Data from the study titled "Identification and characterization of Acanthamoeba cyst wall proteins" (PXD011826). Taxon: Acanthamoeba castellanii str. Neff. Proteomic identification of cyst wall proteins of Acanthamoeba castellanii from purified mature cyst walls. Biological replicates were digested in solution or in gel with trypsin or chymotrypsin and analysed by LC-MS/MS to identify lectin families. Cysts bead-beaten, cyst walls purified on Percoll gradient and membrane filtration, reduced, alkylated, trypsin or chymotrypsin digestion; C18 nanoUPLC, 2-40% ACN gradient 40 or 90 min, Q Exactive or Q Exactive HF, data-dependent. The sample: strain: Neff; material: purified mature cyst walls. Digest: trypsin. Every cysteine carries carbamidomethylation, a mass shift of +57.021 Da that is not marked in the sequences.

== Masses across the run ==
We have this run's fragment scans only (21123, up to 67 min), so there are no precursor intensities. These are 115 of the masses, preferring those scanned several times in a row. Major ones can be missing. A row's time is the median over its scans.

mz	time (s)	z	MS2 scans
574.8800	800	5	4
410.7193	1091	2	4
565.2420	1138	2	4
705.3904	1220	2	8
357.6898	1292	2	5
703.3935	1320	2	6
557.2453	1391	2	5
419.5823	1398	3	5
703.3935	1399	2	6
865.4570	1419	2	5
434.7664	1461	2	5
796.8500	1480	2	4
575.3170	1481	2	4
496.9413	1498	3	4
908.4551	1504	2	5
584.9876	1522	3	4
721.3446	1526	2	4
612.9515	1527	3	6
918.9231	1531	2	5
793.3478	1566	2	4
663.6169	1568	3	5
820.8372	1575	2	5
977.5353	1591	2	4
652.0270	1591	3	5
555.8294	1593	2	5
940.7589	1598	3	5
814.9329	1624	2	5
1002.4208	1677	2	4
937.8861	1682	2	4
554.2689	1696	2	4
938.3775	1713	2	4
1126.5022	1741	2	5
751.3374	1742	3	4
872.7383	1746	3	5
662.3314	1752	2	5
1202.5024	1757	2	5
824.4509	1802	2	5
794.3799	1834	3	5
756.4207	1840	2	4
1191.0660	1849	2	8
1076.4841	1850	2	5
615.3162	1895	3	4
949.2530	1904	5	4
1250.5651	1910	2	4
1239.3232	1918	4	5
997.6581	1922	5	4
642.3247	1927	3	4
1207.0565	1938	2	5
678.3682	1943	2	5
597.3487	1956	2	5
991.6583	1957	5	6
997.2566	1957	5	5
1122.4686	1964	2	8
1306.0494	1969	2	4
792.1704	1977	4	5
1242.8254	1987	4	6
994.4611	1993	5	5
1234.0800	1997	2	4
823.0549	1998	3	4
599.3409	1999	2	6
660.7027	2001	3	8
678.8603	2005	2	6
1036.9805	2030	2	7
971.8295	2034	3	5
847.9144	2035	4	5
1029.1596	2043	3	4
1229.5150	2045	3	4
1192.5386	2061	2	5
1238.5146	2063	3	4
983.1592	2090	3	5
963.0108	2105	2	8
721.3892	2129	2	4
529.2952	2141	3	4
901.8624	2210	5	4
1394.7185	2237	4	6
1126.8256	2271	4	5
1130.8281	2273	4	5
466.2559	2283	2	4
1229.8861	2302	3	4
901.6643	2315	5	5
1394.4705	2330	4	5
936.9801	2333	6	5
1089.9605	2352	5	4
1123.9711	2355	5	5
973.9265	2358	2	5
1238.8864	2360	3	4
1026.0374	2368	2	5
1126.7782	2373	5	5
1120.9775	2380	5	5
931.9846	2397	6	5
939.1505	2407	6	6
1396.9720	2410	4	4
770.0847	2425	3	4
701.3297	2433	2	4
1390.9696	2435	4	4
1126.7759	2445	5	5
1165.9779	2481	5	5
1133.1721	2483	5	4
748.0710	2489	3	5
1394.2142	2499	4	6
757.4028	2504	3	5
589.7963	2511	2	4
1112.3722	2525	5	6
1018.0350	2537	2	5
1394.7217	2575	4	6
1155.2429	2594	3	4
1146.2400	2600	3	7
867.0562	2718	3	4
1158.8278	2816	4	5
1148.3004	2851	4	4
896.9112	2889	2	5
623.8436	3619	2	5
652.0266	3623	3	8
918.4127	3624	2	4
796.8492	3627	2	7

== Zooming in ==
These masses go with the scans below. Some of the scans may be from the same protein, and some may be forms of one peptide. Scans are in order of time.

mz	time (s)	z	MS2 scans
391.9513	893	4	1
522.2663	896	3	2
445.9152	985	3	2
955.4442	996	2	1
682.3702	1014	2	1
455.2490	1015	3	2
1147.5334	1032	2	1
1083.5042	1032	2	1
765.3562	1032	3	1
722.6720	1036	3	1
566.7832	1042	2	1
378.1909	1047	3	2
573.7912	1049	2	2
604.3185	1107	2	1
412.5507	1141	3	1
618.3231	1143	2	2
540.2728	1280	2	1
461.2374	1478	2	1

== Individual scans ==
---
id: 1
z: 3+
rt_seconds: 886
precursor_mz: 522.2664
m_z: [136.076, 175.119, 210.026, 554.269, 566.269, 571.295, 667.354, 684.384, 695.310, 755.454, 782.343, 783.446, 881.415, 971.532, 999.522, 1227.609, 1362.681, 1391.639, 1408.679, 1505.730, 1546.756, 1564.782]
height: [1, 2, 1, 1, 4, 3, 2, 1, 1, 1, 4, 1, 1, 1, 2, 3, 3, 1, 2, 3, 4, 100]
Possible peptides:
  RREEIVSEGGGGYR (0.99)
From: Uncharacterized protein (ACA1_142840, L8HBI7)
Matched peaks: imm(Y) at 136.076 | y1 at 175.119 | b4-NH3 at 554.269 | y6 at 566.269 | b4 at 571.295 | b5-NH3 at 667.354 | b5 at 684.384 | y7 at 695.310 | a6 at 755.454 | y8 at 782.343 | b6 at 783.446 | y9 at 881.415 | a8 at 971.532 | b8 at 999.522 | b12 at 1227.609 | y13-NH3 at 1391.639 | y13 at 1408.679 | parent at 1564.782

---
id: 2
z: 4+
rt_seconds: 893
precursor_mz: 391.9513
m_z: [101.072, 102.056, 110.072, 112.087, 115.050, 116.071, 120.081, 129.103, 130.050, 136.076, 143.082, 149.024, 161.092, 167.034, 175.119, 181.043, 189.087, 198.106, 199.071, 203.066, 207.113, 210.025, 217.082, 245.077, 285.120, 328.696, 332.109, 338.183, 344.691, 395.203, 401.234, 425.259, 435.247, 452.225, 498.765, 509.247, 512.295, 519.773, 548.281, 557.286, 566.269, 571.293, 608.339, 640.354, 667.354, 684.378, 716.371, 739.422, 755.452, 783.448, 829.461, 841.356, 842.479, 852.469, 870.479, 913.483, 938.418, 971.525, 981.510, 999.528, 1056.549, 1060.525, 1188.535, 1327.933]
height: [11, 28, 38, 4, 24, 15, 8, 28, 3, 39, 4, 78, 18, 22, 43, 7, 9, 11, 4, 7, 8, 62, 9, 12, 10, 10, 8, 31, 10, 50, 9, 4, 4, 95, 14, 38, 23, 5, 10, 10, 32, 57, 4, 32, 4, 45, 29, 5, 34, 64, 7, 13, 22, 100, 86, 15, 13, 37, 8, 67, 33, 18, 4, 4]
The same neutral mass as scan 1, at another charge and at about the same time. Recurring here: that scan's b4, b5, b6, b8, y1 and y6.
Possible peptides:
  RREEIVSEGGGGYR (0.99)
From: Uncharacterized protein (ACA1_142840, L8HBI7)
Matched peaks: imm(E) at 102.056 | imm(R-NH3) at 112.087 | GG internal at 115.050 | imm(Y) at 136.076 | y1 at 175.119 | SE-CO internal at 189.087 | y3++ at 198.106 | SE-H2O internal at 199.071 | SE internal at 217.082 | y2 at 338.183 | y3 at 395.203 | y4 at 452.225 | y5 at 509.247 | b9-H2O++ at 519.773 | b10-H2O++ at 548.281 | b10++ at 557.286 | y6 at 566.269 | b4 at 571.293 | b5-NH3 at 667.354 | b5 at 684.378 | a6 at 755.452 | b6 at 783.448 | b7-H2O at 852.469 | b7 at 870.479 | a8 at 971.525 | b8-H2O at 981.510 | b8 at 999.528 | b9 at 1056.549

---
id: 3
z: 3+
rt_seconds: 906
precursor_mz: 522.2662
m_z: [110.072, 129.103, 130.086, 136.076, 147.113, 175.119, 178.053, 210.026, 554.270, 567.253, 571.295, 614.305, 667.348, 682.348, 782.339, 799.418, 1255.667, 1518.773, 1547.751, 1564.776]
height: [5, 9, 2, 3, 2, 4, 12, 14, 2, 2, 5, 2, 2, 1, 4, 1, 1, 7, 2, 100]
Same precursor as scan 1 and at about the same time. Shared peaks include scan 1's b4, y1 and y8.
Possible peptides:
  RREEIVSEGGGGYR (0.90)
From: Uncharacterized protein (ACA1_142840, L8HBI7)
Matched peaks: imm(Y) at 136.076 | y1 at 175.119 | b4-NH3 at 554.270 | b4 at 571.295 | b12++ at 614.305 | b5-NH3 at 667.348 | y8 at 782.339 | parent at 1564.776

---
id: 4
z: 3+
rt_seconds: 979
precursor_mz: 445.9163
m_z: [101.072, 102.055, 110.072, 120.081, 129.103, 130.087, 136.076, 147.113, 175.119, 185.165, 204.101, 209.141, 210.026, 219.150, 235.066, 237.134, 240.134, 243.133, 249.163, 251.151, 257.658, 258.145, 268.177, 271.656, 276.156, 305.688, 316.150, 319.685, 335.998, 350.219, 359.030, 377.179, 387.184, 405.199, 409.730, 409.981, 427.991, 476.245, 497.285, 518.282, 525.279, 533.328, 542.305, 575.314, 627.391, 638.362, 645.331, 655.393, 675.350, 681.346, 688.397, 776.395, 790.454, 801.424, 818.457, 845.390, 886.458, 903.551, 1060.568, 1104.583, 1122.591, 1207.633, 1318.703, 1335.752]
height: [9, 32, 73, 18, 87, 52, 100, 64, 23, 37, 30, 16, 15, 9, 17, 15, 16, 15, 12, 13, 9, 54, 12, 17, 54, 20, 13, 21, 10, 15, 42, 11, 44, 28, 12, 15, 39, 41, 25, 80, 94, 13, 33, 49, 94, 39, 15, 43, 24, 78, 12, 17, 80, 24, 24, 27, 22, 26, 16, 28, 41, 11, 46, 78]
Possible peptides:
  KRQELYLEEK (0.90)
From: Uncharacterized protein (ACA1_142840, L8HBI7)
Matched peaks: imm(Q) at 101.072 | imm(E) at 102.055 | y1-H2O at 129.103 | y1-NH3 at 130.087 | imm(Y) at 136.076 | y1 at 147.113 | EL internal at 243.133 | y2-H2O at 258.145 | b2-NH3 at 268.177 | b4++ at 271.656 | y2 at 276.156 | b5-NH3++ at 319.685 | y3-H2O at 387.184 | y3 at 405.199 | b6++ at 409.730 | y4 at 518.282 | b4-NH3 at 525.279 | b4 at 542.305 | a5 at 627.391 | b5-NH3 at 638.362 | b5 at 655.393 | y5 at 681.346 | a6 at 790.454 | b6-NH3 at 801.424 | b6 at 818.457 | y9 at 1207.633

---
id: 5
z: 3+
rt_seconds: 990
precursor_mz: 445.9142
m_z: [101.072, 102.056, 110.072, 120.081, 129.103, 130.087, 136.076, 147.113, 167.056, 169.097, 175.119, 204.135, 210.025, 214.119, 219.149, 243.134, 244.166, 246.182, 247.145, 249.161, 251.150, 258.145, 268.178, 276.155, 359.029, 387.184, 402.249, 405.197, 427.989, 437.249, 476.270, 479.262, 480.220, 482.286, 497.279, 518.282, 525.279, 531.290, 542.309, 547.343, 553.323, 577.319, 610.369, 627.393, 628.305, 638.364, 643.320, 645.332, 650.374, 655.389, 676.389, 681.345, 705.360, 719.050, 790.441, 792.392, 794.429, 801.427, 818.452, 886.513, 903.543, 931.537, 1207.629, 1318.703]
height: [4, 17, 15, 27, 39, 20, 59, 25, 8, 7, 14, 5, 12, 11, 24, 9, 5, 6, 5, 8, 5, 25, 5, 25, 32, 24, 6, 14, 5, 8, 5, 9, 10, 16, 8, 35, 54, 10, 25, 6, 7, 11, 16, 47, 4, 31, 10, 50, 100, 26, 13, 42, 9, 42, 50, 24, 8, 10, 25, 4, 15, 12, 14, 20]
The same precursor as scan 4 and at about the same time. Shared peaks include that scan's b5, b6, y1, y2, y3, y4, y5 and y9.
Possible peptides:
  KRQELYLEEK (0.99)
From: Uncharacterized protein (ACA1_142840, L8HBI7)
Matched peaks: imm(Q) at 101.072 | imm(E) at 102.056 | y1-H2O at 129.103 | y1-NH3 at 130.087 | imm(Y) at 136.076 | y1 at 147.113 | y2-H2O at 258.145 | b2-NH3 at 268.178 | y2 at 276.155 | y3-H2O at 387.184 | y3 at 405.197 | y4 at 518.282 | b4-NH3 at 525.279 | b4 at 542.309 | a5 at 627.393 | b5-NH3 at 638.364 | b5 at 655.389 | y5 at 681.345 | y6 at 794.429 | b6-NH3 at 801.427 | b6 at 818.452 | a7 at 903.543 | b7 at 931.537 | y9 at 1207.629

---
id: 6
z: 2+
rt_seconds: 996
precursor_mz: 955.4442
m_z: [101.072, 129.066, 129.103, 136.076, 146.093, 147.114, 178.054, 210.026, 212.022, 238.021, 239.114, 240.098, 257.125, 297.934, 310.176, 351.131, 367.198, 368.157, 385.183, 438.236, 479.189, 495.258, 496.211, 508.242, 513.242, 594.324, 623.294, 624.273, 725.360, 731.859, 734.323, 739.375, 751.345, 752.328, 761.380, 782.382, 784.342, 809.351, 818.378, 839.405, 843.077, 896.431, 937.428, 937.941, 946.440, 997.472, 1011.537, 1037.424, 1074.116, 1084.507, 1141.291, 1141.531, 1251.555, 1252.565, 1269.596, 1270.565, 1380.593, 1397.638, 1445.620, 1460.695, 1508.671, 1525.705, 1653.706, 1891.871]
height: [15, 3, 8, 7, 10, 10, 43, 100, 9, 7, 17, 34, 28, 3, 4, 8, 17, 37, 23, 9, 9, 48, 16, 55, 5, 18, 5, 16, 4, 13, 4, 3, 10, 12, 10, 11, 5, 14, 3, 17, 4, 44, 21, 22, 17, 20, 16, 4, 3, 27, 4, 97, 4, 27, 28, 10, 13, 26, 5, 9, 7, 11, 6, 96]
Possible peptides:
  QQQQQQGSTGGGMVGAGYK (0.99)
From: Uncharacterized protein (ACA1_142840, L8HBI7)
Matched peaks: a1 at 101.072 | GA internal at 129.066 | y1-H2O at 129.103 | imm(Y) at 136.076 | y1 at 147.114 | b2-H2O at 239.114 | b2-NH3 at 240.098 | b2 at 257.125 | y2 at 310.176 | y3 at 367.198 | b3-NH3 at 368.157 | b3 at 385.183 | y4 at 438.236 | y5 at 495.258 | b4-NH3 at 496.211 | b4 at 513.242 | y6 at 594.324 | b5-H2O at 623.294 | b5-NH3 at 624.273 | y7 at 725.360 | b6-H2O at 751.345 | b6-NH3 at 752.328 | y8 at 782.382 | b7-NH3 at 809.351 | y17-H2O++ at 818.378 | y9 at 839.405 | y10 at 896.431 | parent-H2O++ at 946.440 | y11 at 997.472 | y12 at 1084.507 | y13 at 1141.531 | y14-NH3 at 1252.565 | y14 at 1269.596 | y15 at 1397.638 | y16-NH3 at 1508.671 | y16 at 1525.705

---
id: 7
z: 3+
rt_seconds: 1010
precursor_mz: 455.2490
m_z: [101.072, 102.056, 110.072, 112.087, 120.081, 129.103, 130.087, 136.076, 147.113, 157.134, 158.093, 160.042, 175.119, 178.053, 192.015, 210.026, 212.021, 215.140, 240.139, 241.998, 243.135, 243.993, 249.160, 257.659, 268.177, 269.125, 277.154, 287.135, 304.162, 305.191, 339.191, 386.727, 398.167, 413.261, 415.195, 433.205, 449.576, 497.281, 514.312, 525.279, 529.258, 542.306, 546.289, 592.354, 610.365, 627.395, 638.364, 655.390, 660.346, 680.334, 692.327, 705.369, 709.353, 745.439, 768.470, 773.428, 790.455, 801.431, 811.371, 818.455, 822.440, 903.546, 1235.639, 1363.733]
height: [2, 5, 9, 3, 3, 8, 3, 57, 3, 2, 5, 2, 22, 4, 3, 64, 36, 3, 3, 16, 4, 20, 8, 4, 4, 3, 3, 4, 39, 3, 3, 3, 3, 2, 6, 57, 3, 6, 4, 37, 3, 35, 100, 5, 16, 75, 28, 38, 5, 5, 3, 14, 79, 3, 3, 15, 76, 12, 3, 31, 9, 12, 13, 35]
Possible peptides:
  KRQELYLEER (0.99)
From: Uncharacterized protein (ACA1_142840, L8HBI7)
Matched peaks: imm(Q) at 101.072 | imm(E) at 102.056 | imm(R-NH3) at 112.087 | imm(Y) at 136.076 | y1-NH3 at 158.093 | y1 at 175.119 | EL-CO internal at 215.140 | EL internal at 243.135 | LY-CO internal at 249.160 | b2-NH3 at 268.177 | LY internal at 277.154 | y2-NH3 at 287.135 | y2 at 304.162 | b3 at 413.261 | y3-H2O at 415.195 | y3 at 433.205 | parent-NH3+++ at 449.576 | a4 at 514.312 | b4-NH3 at 525.279 | y4-NH3 at 529.258 | b4 at 542.306 | y4 at 546.289 | a5 at 627.395 | b5-NH3 at 638.364 | b5 at 655.390 | y5-NH3 at 692.327 | y5 at 709.353 | a6 at 790.455 | b6-NH3 at 801.431 | b6 at 818.455 | y6 at 822.440 | y9 at 1235.639 | parent at 1363.733

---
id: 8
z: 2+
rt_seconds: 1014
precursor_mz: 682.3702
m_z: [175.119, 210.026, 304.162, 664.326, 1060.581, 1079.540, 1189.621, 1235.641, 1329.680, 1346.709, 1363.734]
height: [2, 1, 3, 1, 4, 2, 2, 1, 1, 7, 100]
Same neutral mass as scan 7, in a different charge state and at about the same time. The peaks in common include that scan's y1, y2 and y9.
Possible peptides:
  KRQELYLEER (0.90)
From: Uncharacterized protein (ACA1_142840, L8HBI7)
Matched peaks: y1 at 175.119 | y2 at 304.162 | b8 at 1060.581 | y8 at 1079.540 | b9 at 1189.621 | y9 at 1235.641 | parent at 1363.734

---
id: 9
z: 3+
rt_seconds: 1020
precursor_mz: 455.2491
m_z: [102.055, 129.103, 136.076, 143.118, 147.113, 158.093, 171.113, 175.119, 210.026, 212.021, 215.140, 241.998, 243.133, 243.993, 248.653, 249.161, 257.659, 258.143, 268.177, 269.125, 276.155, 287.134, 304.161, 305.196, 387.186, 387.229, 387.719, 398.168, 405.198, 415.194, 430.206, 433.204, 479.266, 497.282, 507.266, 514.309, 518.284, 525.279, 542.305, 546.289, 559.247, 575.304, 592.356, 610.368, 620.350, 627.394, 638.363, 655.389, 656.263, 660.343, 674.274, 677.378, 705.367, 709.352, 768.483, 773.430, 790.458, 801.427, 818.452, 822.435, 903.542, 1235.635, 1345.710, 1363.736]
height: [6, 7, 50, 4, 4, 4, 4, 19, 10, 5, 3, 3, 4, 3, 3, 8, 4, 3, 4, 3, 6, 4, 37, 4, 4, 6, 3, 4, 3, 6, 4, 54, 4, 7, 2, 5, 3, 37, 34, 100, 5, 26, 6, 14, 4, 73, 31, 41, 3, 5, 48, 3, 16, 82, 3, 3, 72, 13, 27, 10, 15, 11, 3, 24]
The same precursor as scan 7 and at about the same time. Recurring here: scan 7's b6, y1, y2, y3, y4, y5, y6 and y9.
Possible peptides:
  KRQELYLEER (0.99)
From: Uncharacterized protein (ACA1_142840, L8HBI7)
Matched peaks: imm(E) at 102.055 | imm(Y) at 136.076 | y1-NH3 at 158.093 | y1 at 175.119 | EL-CO internal at 215.140 | EL internal at 243.133 | b2-NH3 at 268.177 | y2-NH3 at 287.134 | y2 at 304.161 | y3-H2O at 415.194 | y3 at 433.204 | a4 at 514.309 | b4-NH3 at 525.279 | b4 at 542.305 | y4 at 546.289 | a5 at 627.394 | b5-NH3 at 638.363 | b5 at 655.389 | y5 at 709.352 | a6 at 790.458 | b6-NH3 at 801.427 | b6 at 818.452 | y6 at 822.435 | y9 at 1235.635 | parent at 1363.736

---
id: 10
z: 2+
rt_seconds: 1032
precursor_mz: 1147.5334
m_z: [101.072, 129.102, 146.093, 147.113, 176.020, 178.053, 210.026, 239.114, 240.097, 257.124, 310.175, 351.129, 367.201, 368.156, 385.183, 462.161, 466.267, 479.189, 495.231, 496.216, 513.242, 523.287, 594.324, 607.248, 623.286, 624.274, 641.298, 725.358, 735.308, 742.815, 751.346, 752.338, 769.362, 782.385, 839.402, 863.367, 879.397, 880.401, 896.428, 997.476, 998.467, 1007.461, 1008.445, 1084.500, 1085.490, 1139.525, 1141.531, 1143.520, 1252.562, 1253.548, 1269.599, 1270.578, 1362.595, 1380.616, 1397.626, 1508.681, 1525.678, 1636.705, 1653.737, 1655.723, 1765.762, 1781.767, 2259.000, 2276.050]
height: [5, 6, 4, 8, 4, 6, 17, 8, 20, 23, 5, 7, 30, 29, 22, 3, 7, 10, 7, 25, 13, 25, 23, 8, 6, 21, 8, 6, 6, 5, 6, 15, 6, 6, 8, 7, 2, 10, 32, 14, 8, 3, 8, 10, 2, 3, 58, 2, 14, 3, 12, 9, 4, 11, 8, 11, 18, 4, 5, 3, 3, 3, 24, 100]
Relative to scan 6, the neutral mass is about 384.18 Da heavier. The peaks in common include that scan's y9, y10, y11, y12, y13, y14, y15 and y16.
Possible peptides:
  QQQQQQQQQGSTGGGMVGAGYK (0.99)
From: Uncharacterized protein (ACA1_142840, L8HBI7)
Matched peaks: a1 at 101.072 | y1-H2O at 129.102 | y1 at 147.113 | b2-H2O at 239.114 | b2-NH3 at 240.097 | b2 at 257.124 | y2 at 310.175 | y3 at 367.201 | b3-NH3 at 368.156 | b3 at 385.183 | b4-H2O at 495.231 | b4-NH3 at 496.216 | b4 at 513.242 | y6 at 594.324 | b5-H2O at 623.286 | b5-NH3 at 624.274 | b5 at 641.298 | y7 at 725.358 | b6-H2O at 751.346 | b6-NH3 at 752.338 | b6 at 769.362 | y8 at 782.385 | y9 at 839.402 | b7-H2O at 879.397 | b7-NH3 at 880.401 | y10 at 896.428 | y11 at 997.476 | b8-H2O at 1007.461 | b8-NH3 at 1008.445 | y12 at 1084.500 | y13 at 1141.531 | y14-NH3 at 1252.562 | y14 at 1269.599 | b12-H2O at 1380.616 | y15 at 1397.626 | y16-NH3 at 1508.681 | y16 at 1525.678 | y17 at 1653.737 | b17-H2O at 1781.767

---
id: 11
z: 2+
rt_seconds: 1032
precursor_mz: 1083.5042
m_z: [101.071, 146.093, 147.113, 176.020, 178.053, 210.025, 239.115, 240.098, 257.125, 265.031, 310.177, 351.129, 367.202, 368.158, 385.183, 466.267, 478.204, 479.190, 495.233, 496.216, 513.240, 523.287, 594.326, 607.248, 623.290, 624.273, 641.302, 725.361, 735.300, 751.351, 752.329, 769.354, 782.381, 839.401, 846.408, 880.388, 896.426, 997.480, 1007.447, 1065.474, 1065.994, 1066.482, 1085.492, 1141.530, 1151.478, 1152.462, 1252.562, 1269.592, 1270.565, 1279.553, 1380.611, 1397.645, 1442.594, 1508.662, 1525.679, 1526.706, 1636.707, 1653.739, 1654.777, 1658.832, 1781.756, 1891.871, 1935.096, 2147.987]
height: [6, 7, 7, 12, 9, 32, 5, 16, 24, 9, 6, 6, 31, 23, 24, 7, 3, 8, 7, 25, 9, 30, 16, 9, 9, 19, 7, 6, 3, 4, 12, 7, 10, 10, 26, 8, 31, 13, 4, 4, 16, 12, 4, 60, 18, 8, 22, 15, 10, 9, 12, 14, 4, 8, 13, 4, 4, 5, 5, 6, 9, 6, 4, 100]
Relative to scan 10, this peptide measures about 128.06 Da lighter. Shared peaks include that scan's y9, y10, y11, y13, y14, y15, y16 and y17.
Possible peptides:
  QQQQQQQQGSTGGGMVGAGYK (0.99)
From: Uncharacterized protein (ACA1_142840, L8HBI7)
Matched peaks: a1 at 101.071 | y1 at 147.113 | b2-H2O at 239.115 | b2-NH3 at 240.098 | b2 at 257.125 | y2 at 310.177 | y3 at 367.202 | b3-NH3 at 368.158 | b3 at 385.183 | b4-H2O at 495.233 | b4-NH3 at 496.216 | b4 at 513.240 | y6 at 594.326 | b5-H2O at 623.290 | b5-NH3 at 624.273 | b5 at 641.302 | y7 at 725.361 | b6-H2O at 751.351 | b6-NH3 at 752.329 | b6 at 769.354 | y8 at 782.381 | y9 at 839.401 | b7-NH3 at 880.388 | y10 at 896.426 | y11 at 997.480 | b8-H2O at 1007.447 | b9-NH3 at 1065.474 | y12-H2O at 1066.482 | y13 at 1141.530 | b11-H2O at 1252.562 | y14 at 1269.592 | b11 at 1270.565 | y15-NH3 at 1380.611 | y15 at 1397.645 | y16-NH3 at 1508.662 | y16 at 1525.679 | y17-NH3 at 1636.707 | y17 at 1653.739 | y19-H2O at 1891.871

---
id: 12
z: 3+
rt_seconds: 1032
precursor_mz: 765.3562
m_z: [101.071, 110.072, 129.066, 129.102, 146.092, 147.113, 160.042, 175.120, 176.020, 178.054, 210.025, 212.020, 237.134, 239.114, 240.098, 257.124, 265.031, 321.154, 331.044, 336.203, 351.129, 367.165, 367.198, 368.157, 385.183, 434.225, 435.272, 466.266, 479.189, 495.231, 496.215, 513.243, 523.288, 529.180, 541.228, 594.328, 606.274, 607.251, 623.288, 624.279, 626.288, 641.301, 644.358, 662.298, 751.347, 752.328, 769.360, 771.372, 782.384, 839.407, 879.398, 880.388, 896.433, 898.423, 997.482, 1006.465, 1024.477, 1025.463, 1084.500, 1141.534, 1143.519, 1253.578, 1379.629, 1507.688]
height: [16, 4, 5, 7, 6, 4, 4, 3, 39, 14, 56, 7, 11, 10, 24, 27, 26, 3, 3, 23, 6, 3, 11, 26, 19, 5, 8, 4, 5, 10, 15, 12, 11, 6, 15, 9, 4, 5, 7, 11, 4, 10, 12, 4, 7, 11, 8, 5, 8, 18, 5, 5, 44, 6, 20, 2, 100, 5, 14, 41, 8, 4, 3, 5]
Same neutral mass as scan 10, at another charge and at about the same time. The peaks in common include that scan's y3, y6, y8, y9, y10, y11, y12 and y13.
Possible peptides:
  QQQQQQQQQGSTGGGMVGAGYK (0.99)
From: Uncharacterized protein (ACA1_142840, L8HBI7)
Matched peaks: a1 at 101.071 | GA internal at 129.066 | y1-H2O at 129.102 | y1 at 147.113 | b2-H2O at 239.114 | b2-NH3 at 240.098 | b2 at 257.124 | y3 at 367.198 | b3-NH3 at 368.157 | b3 at 385.183 | b4-H2O at 495.231 | b4-NH3 at 496.215 | b4 at 513.243 | y6 at 594.328 | b5-H2O at 623.288 | b5-NH3 at 624.279 | y14-H2O++ at 626.288 | b5 at 641.301 | b6-H2O at 751.347 | b6-NH3 at 752.328 | b6 at 769.360 | y8 at 782.384 | y9 at 839.407 | b7-H2O at 879.398 | b7-NH3 at 880.388 | y10 at 896.433 | y11 at 997.482 | b8 at 1025.463 | y12 at 1084.500 | y13 at 1141.534 | y15-H2O at 1379.629 | y16-H2O at 1507.688

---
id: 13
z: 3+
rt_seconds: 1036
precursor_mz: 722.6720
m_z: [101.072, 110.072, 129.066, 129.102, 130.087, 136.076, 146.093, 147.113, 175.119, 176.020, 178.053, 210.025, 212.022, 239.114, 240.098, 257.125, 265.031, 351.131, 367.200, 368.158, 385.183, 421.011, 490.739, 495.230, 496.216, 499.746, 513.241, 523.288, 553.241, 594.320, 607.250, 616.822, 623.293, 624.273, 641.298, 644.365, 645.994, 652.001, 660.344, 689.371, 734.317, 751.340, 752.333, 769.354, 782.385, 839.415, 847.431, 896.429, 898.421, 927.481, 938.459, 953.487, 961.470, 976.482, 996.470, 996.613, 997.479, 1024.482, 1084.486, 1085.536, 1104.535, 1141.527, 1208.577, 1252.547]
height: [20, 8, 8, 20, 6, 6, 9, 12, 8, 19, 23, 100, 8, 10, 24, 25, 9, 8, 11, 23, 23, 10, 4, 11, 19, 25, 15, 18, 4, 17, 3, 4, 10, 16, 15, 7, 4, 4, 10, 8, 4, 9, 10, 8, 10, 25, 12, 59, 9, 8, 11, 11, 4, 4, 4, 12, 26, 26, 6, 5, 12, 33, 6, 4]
Same neutral mass as scan 11, in a different charge state and at about the same time. Shared peaks include scan 11's y1, y3, y6, y8, y9, y10, y11 and y13.
Possible peptides:
  QQQQQQQQGSTGGGMVGAGYK (0.99)
From: Uncharacterized protein (ACA1_142840, L8HBI7)
Matched peaks: a1 at 101.072 | GA internal at 129.066 | y1-H2O at 129.102 | y1-NH3 at 130.087 | imm(Y) at 136.076 | y1 at 147.113 | b2-H2O at 239.114 | b2-NH3 at 240.098 | b2 at 257.125 | y3 at 367.200 | b3-NH3 at 368.158 | b3 at 385.183 | b4-H2O at 495.230 | b4-NH3 at 496.216 | b4 at 513.241 | y6 at 594.320 | b5-H2O at 623.293 | b5-NH3 at 624.273 | b5 at 641.298 | b6-H2O at 751.340 | b6-NH3 at 752.333 | b6 at 769.354 | y8 at 782.385 | y9 at 839.415 | y10 at 896.429 | y11 at 997.479 | y13 at 1141.527

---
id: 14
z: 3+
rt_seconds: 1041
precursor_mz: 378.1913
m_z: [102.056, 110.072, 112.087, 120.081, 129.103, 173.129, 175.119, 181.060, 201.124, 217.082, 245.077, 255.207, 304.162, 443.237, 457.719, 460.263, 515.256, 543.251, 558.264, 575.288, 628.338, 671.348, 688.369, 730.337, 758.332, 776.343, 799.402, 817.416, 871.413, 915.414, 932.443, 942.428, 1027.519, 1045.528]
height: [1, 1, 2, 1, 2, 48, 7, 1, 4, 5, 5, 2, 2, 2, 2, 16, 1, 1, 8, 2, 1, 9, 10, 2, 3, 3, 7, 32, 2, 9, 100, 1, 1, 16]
Possible peptides:
  SLDELDRER (0.99)
From: Uncharacterized protein (ACA1_142840, L8HBI7)
Matched peaks: imm(E) at 102.056 | imm(R-NH3) at 112.087 | a2 at 173.129 | y1 at 175.119 | b2 at 201.124 | DE-CO internal at 217.082 | DE internal at 245.077 | y2 at 304.162 | y3-NH3 at 443.237 | y7-H2O++ at 457.719 | y3 at 460.263 | y4-NH3 at 558.264 | y4 at 575.288 | y5-NH3 at 671.348 | y5 at 688.369 | y6-H2O at 799.402 | y6 at 817.416 | y7-NH3 at 915.414 | y7 at 932.443 | y8-H2O at 1027.519 | y8 at 1045.528

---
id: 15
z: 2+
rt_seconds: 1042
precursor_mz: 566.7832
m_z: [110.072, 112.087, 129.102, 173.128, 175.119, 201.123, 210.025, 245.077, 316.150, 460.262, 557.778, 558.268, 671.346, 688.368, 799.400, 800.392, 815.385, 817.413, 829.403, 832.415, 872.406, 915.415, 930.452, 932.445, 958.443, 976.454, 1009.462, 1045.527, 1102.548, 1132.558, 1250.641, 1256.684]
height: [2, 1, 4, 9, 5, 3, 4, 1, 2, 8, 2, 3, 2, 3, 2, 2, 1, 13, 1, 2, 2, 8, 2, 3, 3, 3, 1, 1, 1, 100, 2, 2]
The same neutral mass as scan 14, at another charge and at about the same time. Recurring here: that scan's b2, y1, y3, y5, y6, y7 and y8.
Possible peptides:
  SLDELDRER (0.99)
From: Uncharacterized protein (ACA1_142840, L8HBI7)
Matched peaks: imm(R-NH3) at 112.087 | a2 at 173.128 | y1 at 175.119 | b2 at 201.123 | b3 at 316.150 | y3 at 460.262 | parent-H2O++ at 557.778 | y5-NH3 at 671.346 | y5 at 688.368 | y6-H2O at 799.400 | y6-NH3 at 800.392 | y6 at 817.413 | b7 at 829.403 | y7-NH3 at 915.415 | a8 at 930.452 | y7 at 932.445 | b8 at 958.443 | y8 at 1045.527 | parent at 1132.558

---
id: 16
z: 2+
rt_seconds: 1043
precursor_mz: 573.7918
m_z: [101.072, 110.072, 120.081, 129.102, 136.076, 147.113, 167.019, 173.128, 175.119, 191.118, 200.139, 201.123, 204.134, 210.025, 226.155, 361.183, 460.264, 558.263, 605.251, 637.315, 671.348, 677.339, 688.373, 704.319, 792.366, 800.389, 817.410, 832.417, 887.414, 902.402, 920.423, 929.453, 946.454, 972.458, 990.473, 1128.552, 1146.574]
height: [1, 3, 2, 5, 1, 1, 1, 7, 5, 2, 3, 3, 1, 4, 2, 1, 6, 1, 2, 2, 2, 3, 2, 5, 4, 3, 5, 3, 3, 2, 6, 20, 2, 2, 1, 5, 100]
Possible peptides:
  SLEELDRER (0.99)
From: Uncharacterized protein (ACA1_142840, L8HBI7)
Matched peaks: a2 at 173.128 | y1 at 175.119 | b2 at 201.123 | y3 at 460.264 | y4-NH3 at 558.263 | y5-NH3 at 671.348 | y5 at 688.373 | y6-NH3 at 800.389 | y6 at 817.410 | y7 at 946.454 | b8 at 972.458 | parent at 1146.574

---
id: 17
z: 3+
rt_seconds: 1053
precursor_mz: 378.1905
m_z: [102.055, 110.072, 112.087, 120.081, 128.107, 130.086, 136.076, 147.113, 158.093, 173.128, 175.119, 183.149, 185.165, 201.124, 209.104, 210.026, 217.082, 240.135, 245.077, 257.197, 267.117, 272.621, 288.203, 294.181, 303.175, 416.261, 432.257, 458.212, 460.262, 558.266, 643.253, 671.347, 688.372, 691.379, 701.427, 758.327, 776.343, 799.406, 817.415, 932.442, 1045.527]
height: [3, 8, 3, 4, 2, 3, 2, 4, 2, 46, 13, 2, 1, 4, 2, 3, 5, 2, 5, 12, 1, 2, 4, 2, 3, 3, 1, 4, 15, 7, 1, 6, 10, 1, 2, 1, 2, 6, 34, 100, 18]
Same neutral mass as scan 15, in a different charge state and at about the same time. Recurring here: scan 15's b2, y1, y3, y5, y6, y7 and y8.
Possible peptides:
  SLDELDRER (0.99)
From: Uncharacterized protein (ACA1_142840, L8HBI7)
Matched peaks: imm(E) at 102.055 | imm(R-NH3) at 112.087 | y1-NH3 at 158.093 | a2 at 173.128 | y1 at 175.119 | b2 at 201.124 | DE-CO internal at 217.082 | DE internal at 245.077 | y7-NH3++ at 458.212 | y3 at 460.262 | y4-NH3 at 558.266 | y5-NH3 at 671.347 | y5 at 688.372 | y6-H2O at 799.406 | y6 at 817.415 | y7 at 932.442 | y8 at 1045.527

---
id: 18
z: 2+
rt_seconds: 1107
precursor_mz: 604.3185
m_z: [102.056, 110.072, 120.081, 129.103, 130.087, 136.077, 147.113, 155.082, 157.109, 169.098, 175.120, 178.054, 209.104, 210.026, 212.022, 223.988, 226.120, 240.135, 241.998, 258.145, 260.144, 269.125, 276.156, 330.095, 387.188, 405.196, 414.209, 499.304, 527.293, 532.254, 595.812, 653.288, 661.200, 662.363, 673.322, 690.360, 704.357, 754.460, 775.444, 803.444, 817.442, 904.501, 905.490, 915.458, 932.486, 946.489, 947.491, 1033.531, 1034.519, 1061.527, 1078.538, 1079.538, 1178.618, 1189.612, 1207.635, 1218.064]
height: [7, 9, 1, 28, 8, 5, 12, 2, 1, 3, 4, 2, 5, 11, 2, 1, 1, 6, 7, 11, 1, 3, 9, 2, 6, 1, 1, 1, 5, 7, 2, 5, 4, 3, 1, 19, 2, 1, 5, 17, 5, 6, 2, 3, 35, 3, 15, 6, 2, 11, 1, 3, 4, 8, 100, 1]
Compared with scan 5, the neutral mass is about 128.10 Da lighter. The peaks in common include that scan's y1, y2 and y3. Moved by the same mass: that scan's b4 to 414.209 (b3 here), b5 to 527.293 (b4 here), b6 to 690.360 (b5 here), b7 to 803.444 (b6 here).
Possible peptides:
  RQELYLEEK (0.99)
From: Uncharacterized protein (ACA1_142840, L8HBI7)
Matched peaks: imm(E) at 102.056 | y1-H2O at 129.103 | y1-NH3 at 130.087 | imm(Y) at 136.077 | y1 at 147.113 | y2-H2O at 258.145 | y2 at 276.156 | y3-H2O at 387.188 | y3 at 405.196 | b3 at 414.209 | b4 at 527.293 | parent-NH3++ at 595.812 | a5 at 662.363 | b5-NH3 at 673.322 | b5 at 690.360 | a6 at 775.444 | b6 at 803.444 | b7-NH3 at 915.458 | b7 at 932.486 | y8-H2O at 1033.531 | y8-NH3 at 1034.519 | b8 at 1061.527 | parent at 1207.635

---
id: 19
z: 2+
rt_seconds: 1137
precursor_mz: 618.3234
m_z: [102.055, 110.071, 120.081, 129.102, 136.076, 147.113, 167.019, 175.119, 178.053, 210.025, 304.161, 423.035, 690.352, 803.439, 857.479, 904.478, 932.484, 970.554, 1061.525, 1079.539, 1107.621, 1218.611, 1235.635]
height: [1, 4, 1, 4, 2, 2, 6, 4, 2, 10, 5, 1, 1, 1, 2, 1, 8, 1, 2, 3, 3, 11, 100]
Compared with scan 7, this peptide measures about 128.09 Da lighter. Recurring here: scan 7's y1 and y2. Shifted by that mass: that scan's b6 to 690.352 (b5 here).
Possible peptides:
  RQELYLEER (0.90)
From: Uncharacterized protein (ACA1_142840, L8HBI7)
Matched peaks: imm(E) at 102.055 | imm(Y) at 136.076 | y1 at 175.119 | y2 at 304.161 | b5 at 690.352 | b6 at 803.439 | b7 at 932.484 | b8 at 1061.525 | y8 at 1079.539 | parent at 1235.635

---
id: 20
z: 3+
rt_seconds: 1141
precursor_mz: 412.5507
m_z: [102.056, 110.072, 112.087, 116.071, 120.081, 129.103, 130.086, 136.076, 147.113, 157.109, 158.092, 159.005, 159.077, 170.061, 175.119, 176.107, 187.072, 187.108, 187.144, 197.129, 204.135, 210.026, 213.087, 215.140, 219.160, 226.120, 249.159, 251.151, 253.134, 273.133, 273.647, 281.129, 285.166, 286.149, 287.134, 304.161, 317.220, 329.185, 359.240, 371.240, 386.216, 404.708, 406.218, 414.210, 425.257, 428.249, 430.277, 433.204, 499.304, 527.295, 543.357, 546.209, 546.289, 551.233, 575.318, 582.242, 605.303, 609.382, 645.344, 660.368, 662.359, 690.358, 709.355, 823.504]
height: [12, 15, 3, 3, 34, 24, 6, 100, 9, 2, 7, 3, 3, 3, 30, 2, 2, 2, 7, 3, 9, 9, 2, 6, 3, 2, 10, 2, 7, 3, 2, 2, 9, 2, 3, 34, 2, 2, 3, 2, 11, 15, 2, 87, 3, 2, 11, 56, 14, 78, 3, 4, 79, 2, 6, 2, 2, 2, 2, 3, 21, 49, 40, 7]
Same neutral mass as scan 19, in a different charge state and at about the same time. Shared peaks include scan 19's b5, y1 and y2.
Possible peptides:
  RQELYLEER (0.99)
From: Uncharacterized protein (ACA1_142840, L8HBI7)
Matched peaks: imm(E) at 102.056 | imm(R-NH3) at 112.087 | imm(Y) at 136.076 | y1-H2O at 157.109 | y1-NH3 at 158.092 | y1 at 175.119 | y4++ at 273.647 | b2 at 285.166 | y2-H2O at 286.149 | y2-NH3 at 287.134 | y2 at 304.161 | a3 at 386.216 | b3 at 414.210 | y3 at 433.204 | b4 at 527.295 | y4 at 546.289 | a5 at 662.359 | b5 at 690.358 | y5 at 709.355

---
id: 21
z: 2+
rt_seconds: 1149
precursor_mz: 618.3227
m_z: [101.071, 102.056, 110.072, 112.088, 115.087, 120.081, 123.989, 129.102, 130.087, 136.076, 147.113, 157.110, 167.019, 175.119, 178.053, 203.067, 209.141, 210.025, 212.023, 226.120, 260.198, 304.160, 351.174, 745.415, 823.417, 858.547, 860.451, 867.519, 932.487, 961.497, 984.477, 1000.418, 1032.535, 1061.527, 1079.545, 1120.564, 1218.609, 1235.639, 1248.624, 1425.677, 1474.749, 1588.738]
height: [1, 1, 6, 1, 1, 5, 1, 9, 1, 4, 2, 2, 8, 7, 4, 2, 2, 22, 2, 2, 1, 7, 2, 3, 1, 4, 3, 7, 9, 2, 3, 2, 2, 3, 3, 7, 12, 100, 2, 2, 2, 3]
The same precursor as scan 19 and at about the same time. The peaks in common include that scan's b7, b8, y1, y2 and y8.
Possible peptides:
  RQELYLEER (0.90)
From: Uncharacterized protein (ACA1_142840, L8HBI7)
Matched peaks: imm(Q) at 101.071 | imm(E) at 102.056 | imm(R-NH3) at 112.088 | imm(Y) at 136.076 | y1-H2O at 157.110 | y1 at 175.119 | y2 at 304.160 | b7 at 932.487 | b8 at 1061.527 | y8 at 1079.545 | parent at 1235.639

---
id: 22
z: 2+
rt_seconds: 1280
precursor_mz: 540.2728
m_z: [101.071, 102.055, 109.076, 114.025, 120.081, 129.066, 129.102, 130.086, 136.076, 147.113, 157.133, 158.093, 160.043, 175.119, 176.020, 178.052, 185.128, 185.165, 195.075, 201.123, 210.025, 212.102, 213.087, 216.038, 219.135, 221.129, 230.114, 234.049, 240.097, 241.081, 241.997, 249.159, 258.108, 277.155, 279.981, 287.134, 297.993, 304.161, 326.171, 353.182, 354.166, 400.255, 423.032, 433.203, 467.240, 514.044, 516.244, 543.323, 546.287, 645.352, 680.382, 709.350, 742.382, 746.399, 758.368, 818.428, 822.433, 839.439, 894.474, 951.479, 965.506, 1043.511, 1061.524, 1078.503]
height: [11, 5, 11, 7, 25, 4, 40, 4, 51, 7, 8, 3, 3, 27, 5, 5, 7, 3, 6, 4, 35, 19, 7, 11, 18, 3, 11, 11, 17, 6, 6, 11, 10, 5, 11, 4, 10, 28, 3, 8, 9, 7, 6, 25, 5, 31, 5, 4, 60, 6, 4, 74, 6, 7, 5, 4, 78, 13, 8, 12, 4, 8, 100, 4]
Against scan 20, the neutral mass is about 156.10 Da lighter. The peaks in common include that scan's y1, y2, y3, y4 and y5. Moved by the same mass: that scan's b3 to 258.108 (b2 here).
Possible peptides:
  QELYLEER (0.99)
From: Uncharacterized protein (ACA1_142840, L8HBI7)
Matched peaks: a1 at 101.071 | imm(E) at 102.055 | imm(Y) at 136.076 | y1-NH3 at 158.093 | y1 at 175.119 | a2 at 230.114 | b2-H2O at 240.097 | b2-NH3 at 241.081 | LY-CO internal at 249.159 | b2 at 258.108 | LY internal at 277.155 | y2-NH3 at 287.134 | y2 at 304.161 | b3-H2O at 353.182 | b3-NH3 at 354.166 | y3 at 433.203 | y7-H2O++ at 467.240 | b4-H2O at 516.244 | y4 at 546.287 | y5 at 709.350 | b6-H2O at 758.368 | y6 at 822.433 | y7 at 951.479

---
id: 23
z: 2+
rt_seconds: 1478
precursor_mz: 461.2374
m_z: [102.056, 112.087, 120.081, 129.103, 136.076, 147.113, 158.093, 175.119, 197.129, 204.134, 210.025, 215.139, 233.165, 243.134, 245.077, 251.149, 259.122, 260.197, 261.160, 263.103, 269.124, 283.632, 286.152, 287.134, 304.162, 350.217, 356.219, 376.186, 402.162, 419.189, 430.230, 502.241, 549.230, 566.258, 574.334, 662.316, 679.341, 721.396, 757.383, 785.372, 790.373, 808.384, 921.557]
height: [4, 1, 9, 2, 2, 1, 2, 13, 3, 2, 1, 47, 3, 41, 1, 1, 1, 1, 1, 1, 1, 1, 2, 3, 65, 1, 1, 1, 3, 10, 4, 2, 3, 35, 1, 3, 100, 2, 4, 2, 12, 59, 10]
Possible peptides:
  IEIFDER (0.99)
From: Uncharacterized protein (ACA1_142840, L8HBI7)
Matched peaks: imm(E) at 102.056 | imm(R-NH3) at 112.087 | imm(F) at 120.081 | y1-NH3 at 158.093 | y1 at 175.119 | a2 at 215.139 | IF-CO internal at 233.165 | b2 at 243.134 | DE internal at 245.077 | IF internal at 261.160 | FD internal at 263.103 | y4++ at 283.632 | y2-H2O at 286.152 | y2-NH3 at 287.134 | y2 at 304.162 | b3 at 356.219 | IFD internal at 376.186 | y3-NH3 at 402.162 | y3 at 419.189 | y4-NH3 at 549.230 | y4 at 566.258 | y5-NH3 at 662.316 | y5 at 679.341 | y6-H2O at 790.373 | y6 at 808.384

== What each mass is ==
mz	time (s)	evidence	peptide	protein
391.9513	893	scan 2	RREEIVSEGGGGYR	Uncharacterized protein (L8HBI7)
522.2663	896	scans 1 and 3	RREEIVSEGGGGYR	Uncharacterized protein (L8HBI7)
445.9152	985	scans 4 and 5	KRQELYLEEK	Uncharacterized protein (L8HBI7)
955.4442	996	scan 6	QQQQQQGSTGGGMVGAGYK	Uncharacterized protein (L8HBI7)
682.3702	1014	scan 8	KRQELYLEER	Uncharacterized protein (L8HBI7)
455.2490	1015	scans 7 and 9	KRQELYLEER	Uncharacterized protein (L8HBI7)
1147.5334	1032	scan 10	QQQQQQQQQGSTGGGMVGAGYK	Uncharacterized protein (L8HBI7)
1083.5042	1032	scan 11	QQQQQQQQGSTGGGMVGAGYK	Uncharacterized protein (L8HBI7)
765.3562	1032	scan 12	QQQQQQQQQGSTGGGMVGAGYK	Uncharacterized protein (L8HBI7)
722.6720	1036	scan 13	QQQQQQQQGSTGGGMVGAGYK	Uncharacterized protein (L8HBI7)
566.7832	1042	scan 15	SLDELDRER	Uncharacterized protein (L8HBI7)
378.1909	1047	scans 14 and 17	SLDELDRER	Uncharacterized protein (L8HBI7)
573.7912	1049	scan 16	SLEELDRER	Uncharacterized protein (L8HBI7)
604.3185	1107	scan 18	RQELYLEEK	Uncharacterized protein (L8HBI7)
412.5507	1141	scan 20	RQELYLEER	Uncharacterized protein (L8HBI7)
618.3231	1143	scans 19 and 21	RQELYLEER	Uncharacterized protein (L8HBI7)
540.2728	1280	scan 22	QELYLEER	Uncharacterized protein (L8HBI7)
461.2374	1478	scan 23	IEIFDER	Uncharacterized protein (L8HBI7)

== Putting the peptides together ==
- Scans 1, 2, 3, 4, 5, 6, 7, 8, 9, 10, 11, 12, 13, 14, 15, 16, 17, 18, 19, 20, 21, 22 and 23: 12 peptides of Uncharacterized protein (ACA1_142840, L8HBI7). These scans cover residues 61-83, 86-95, 107-113, 116-146 and 149-158 of its 452 residues.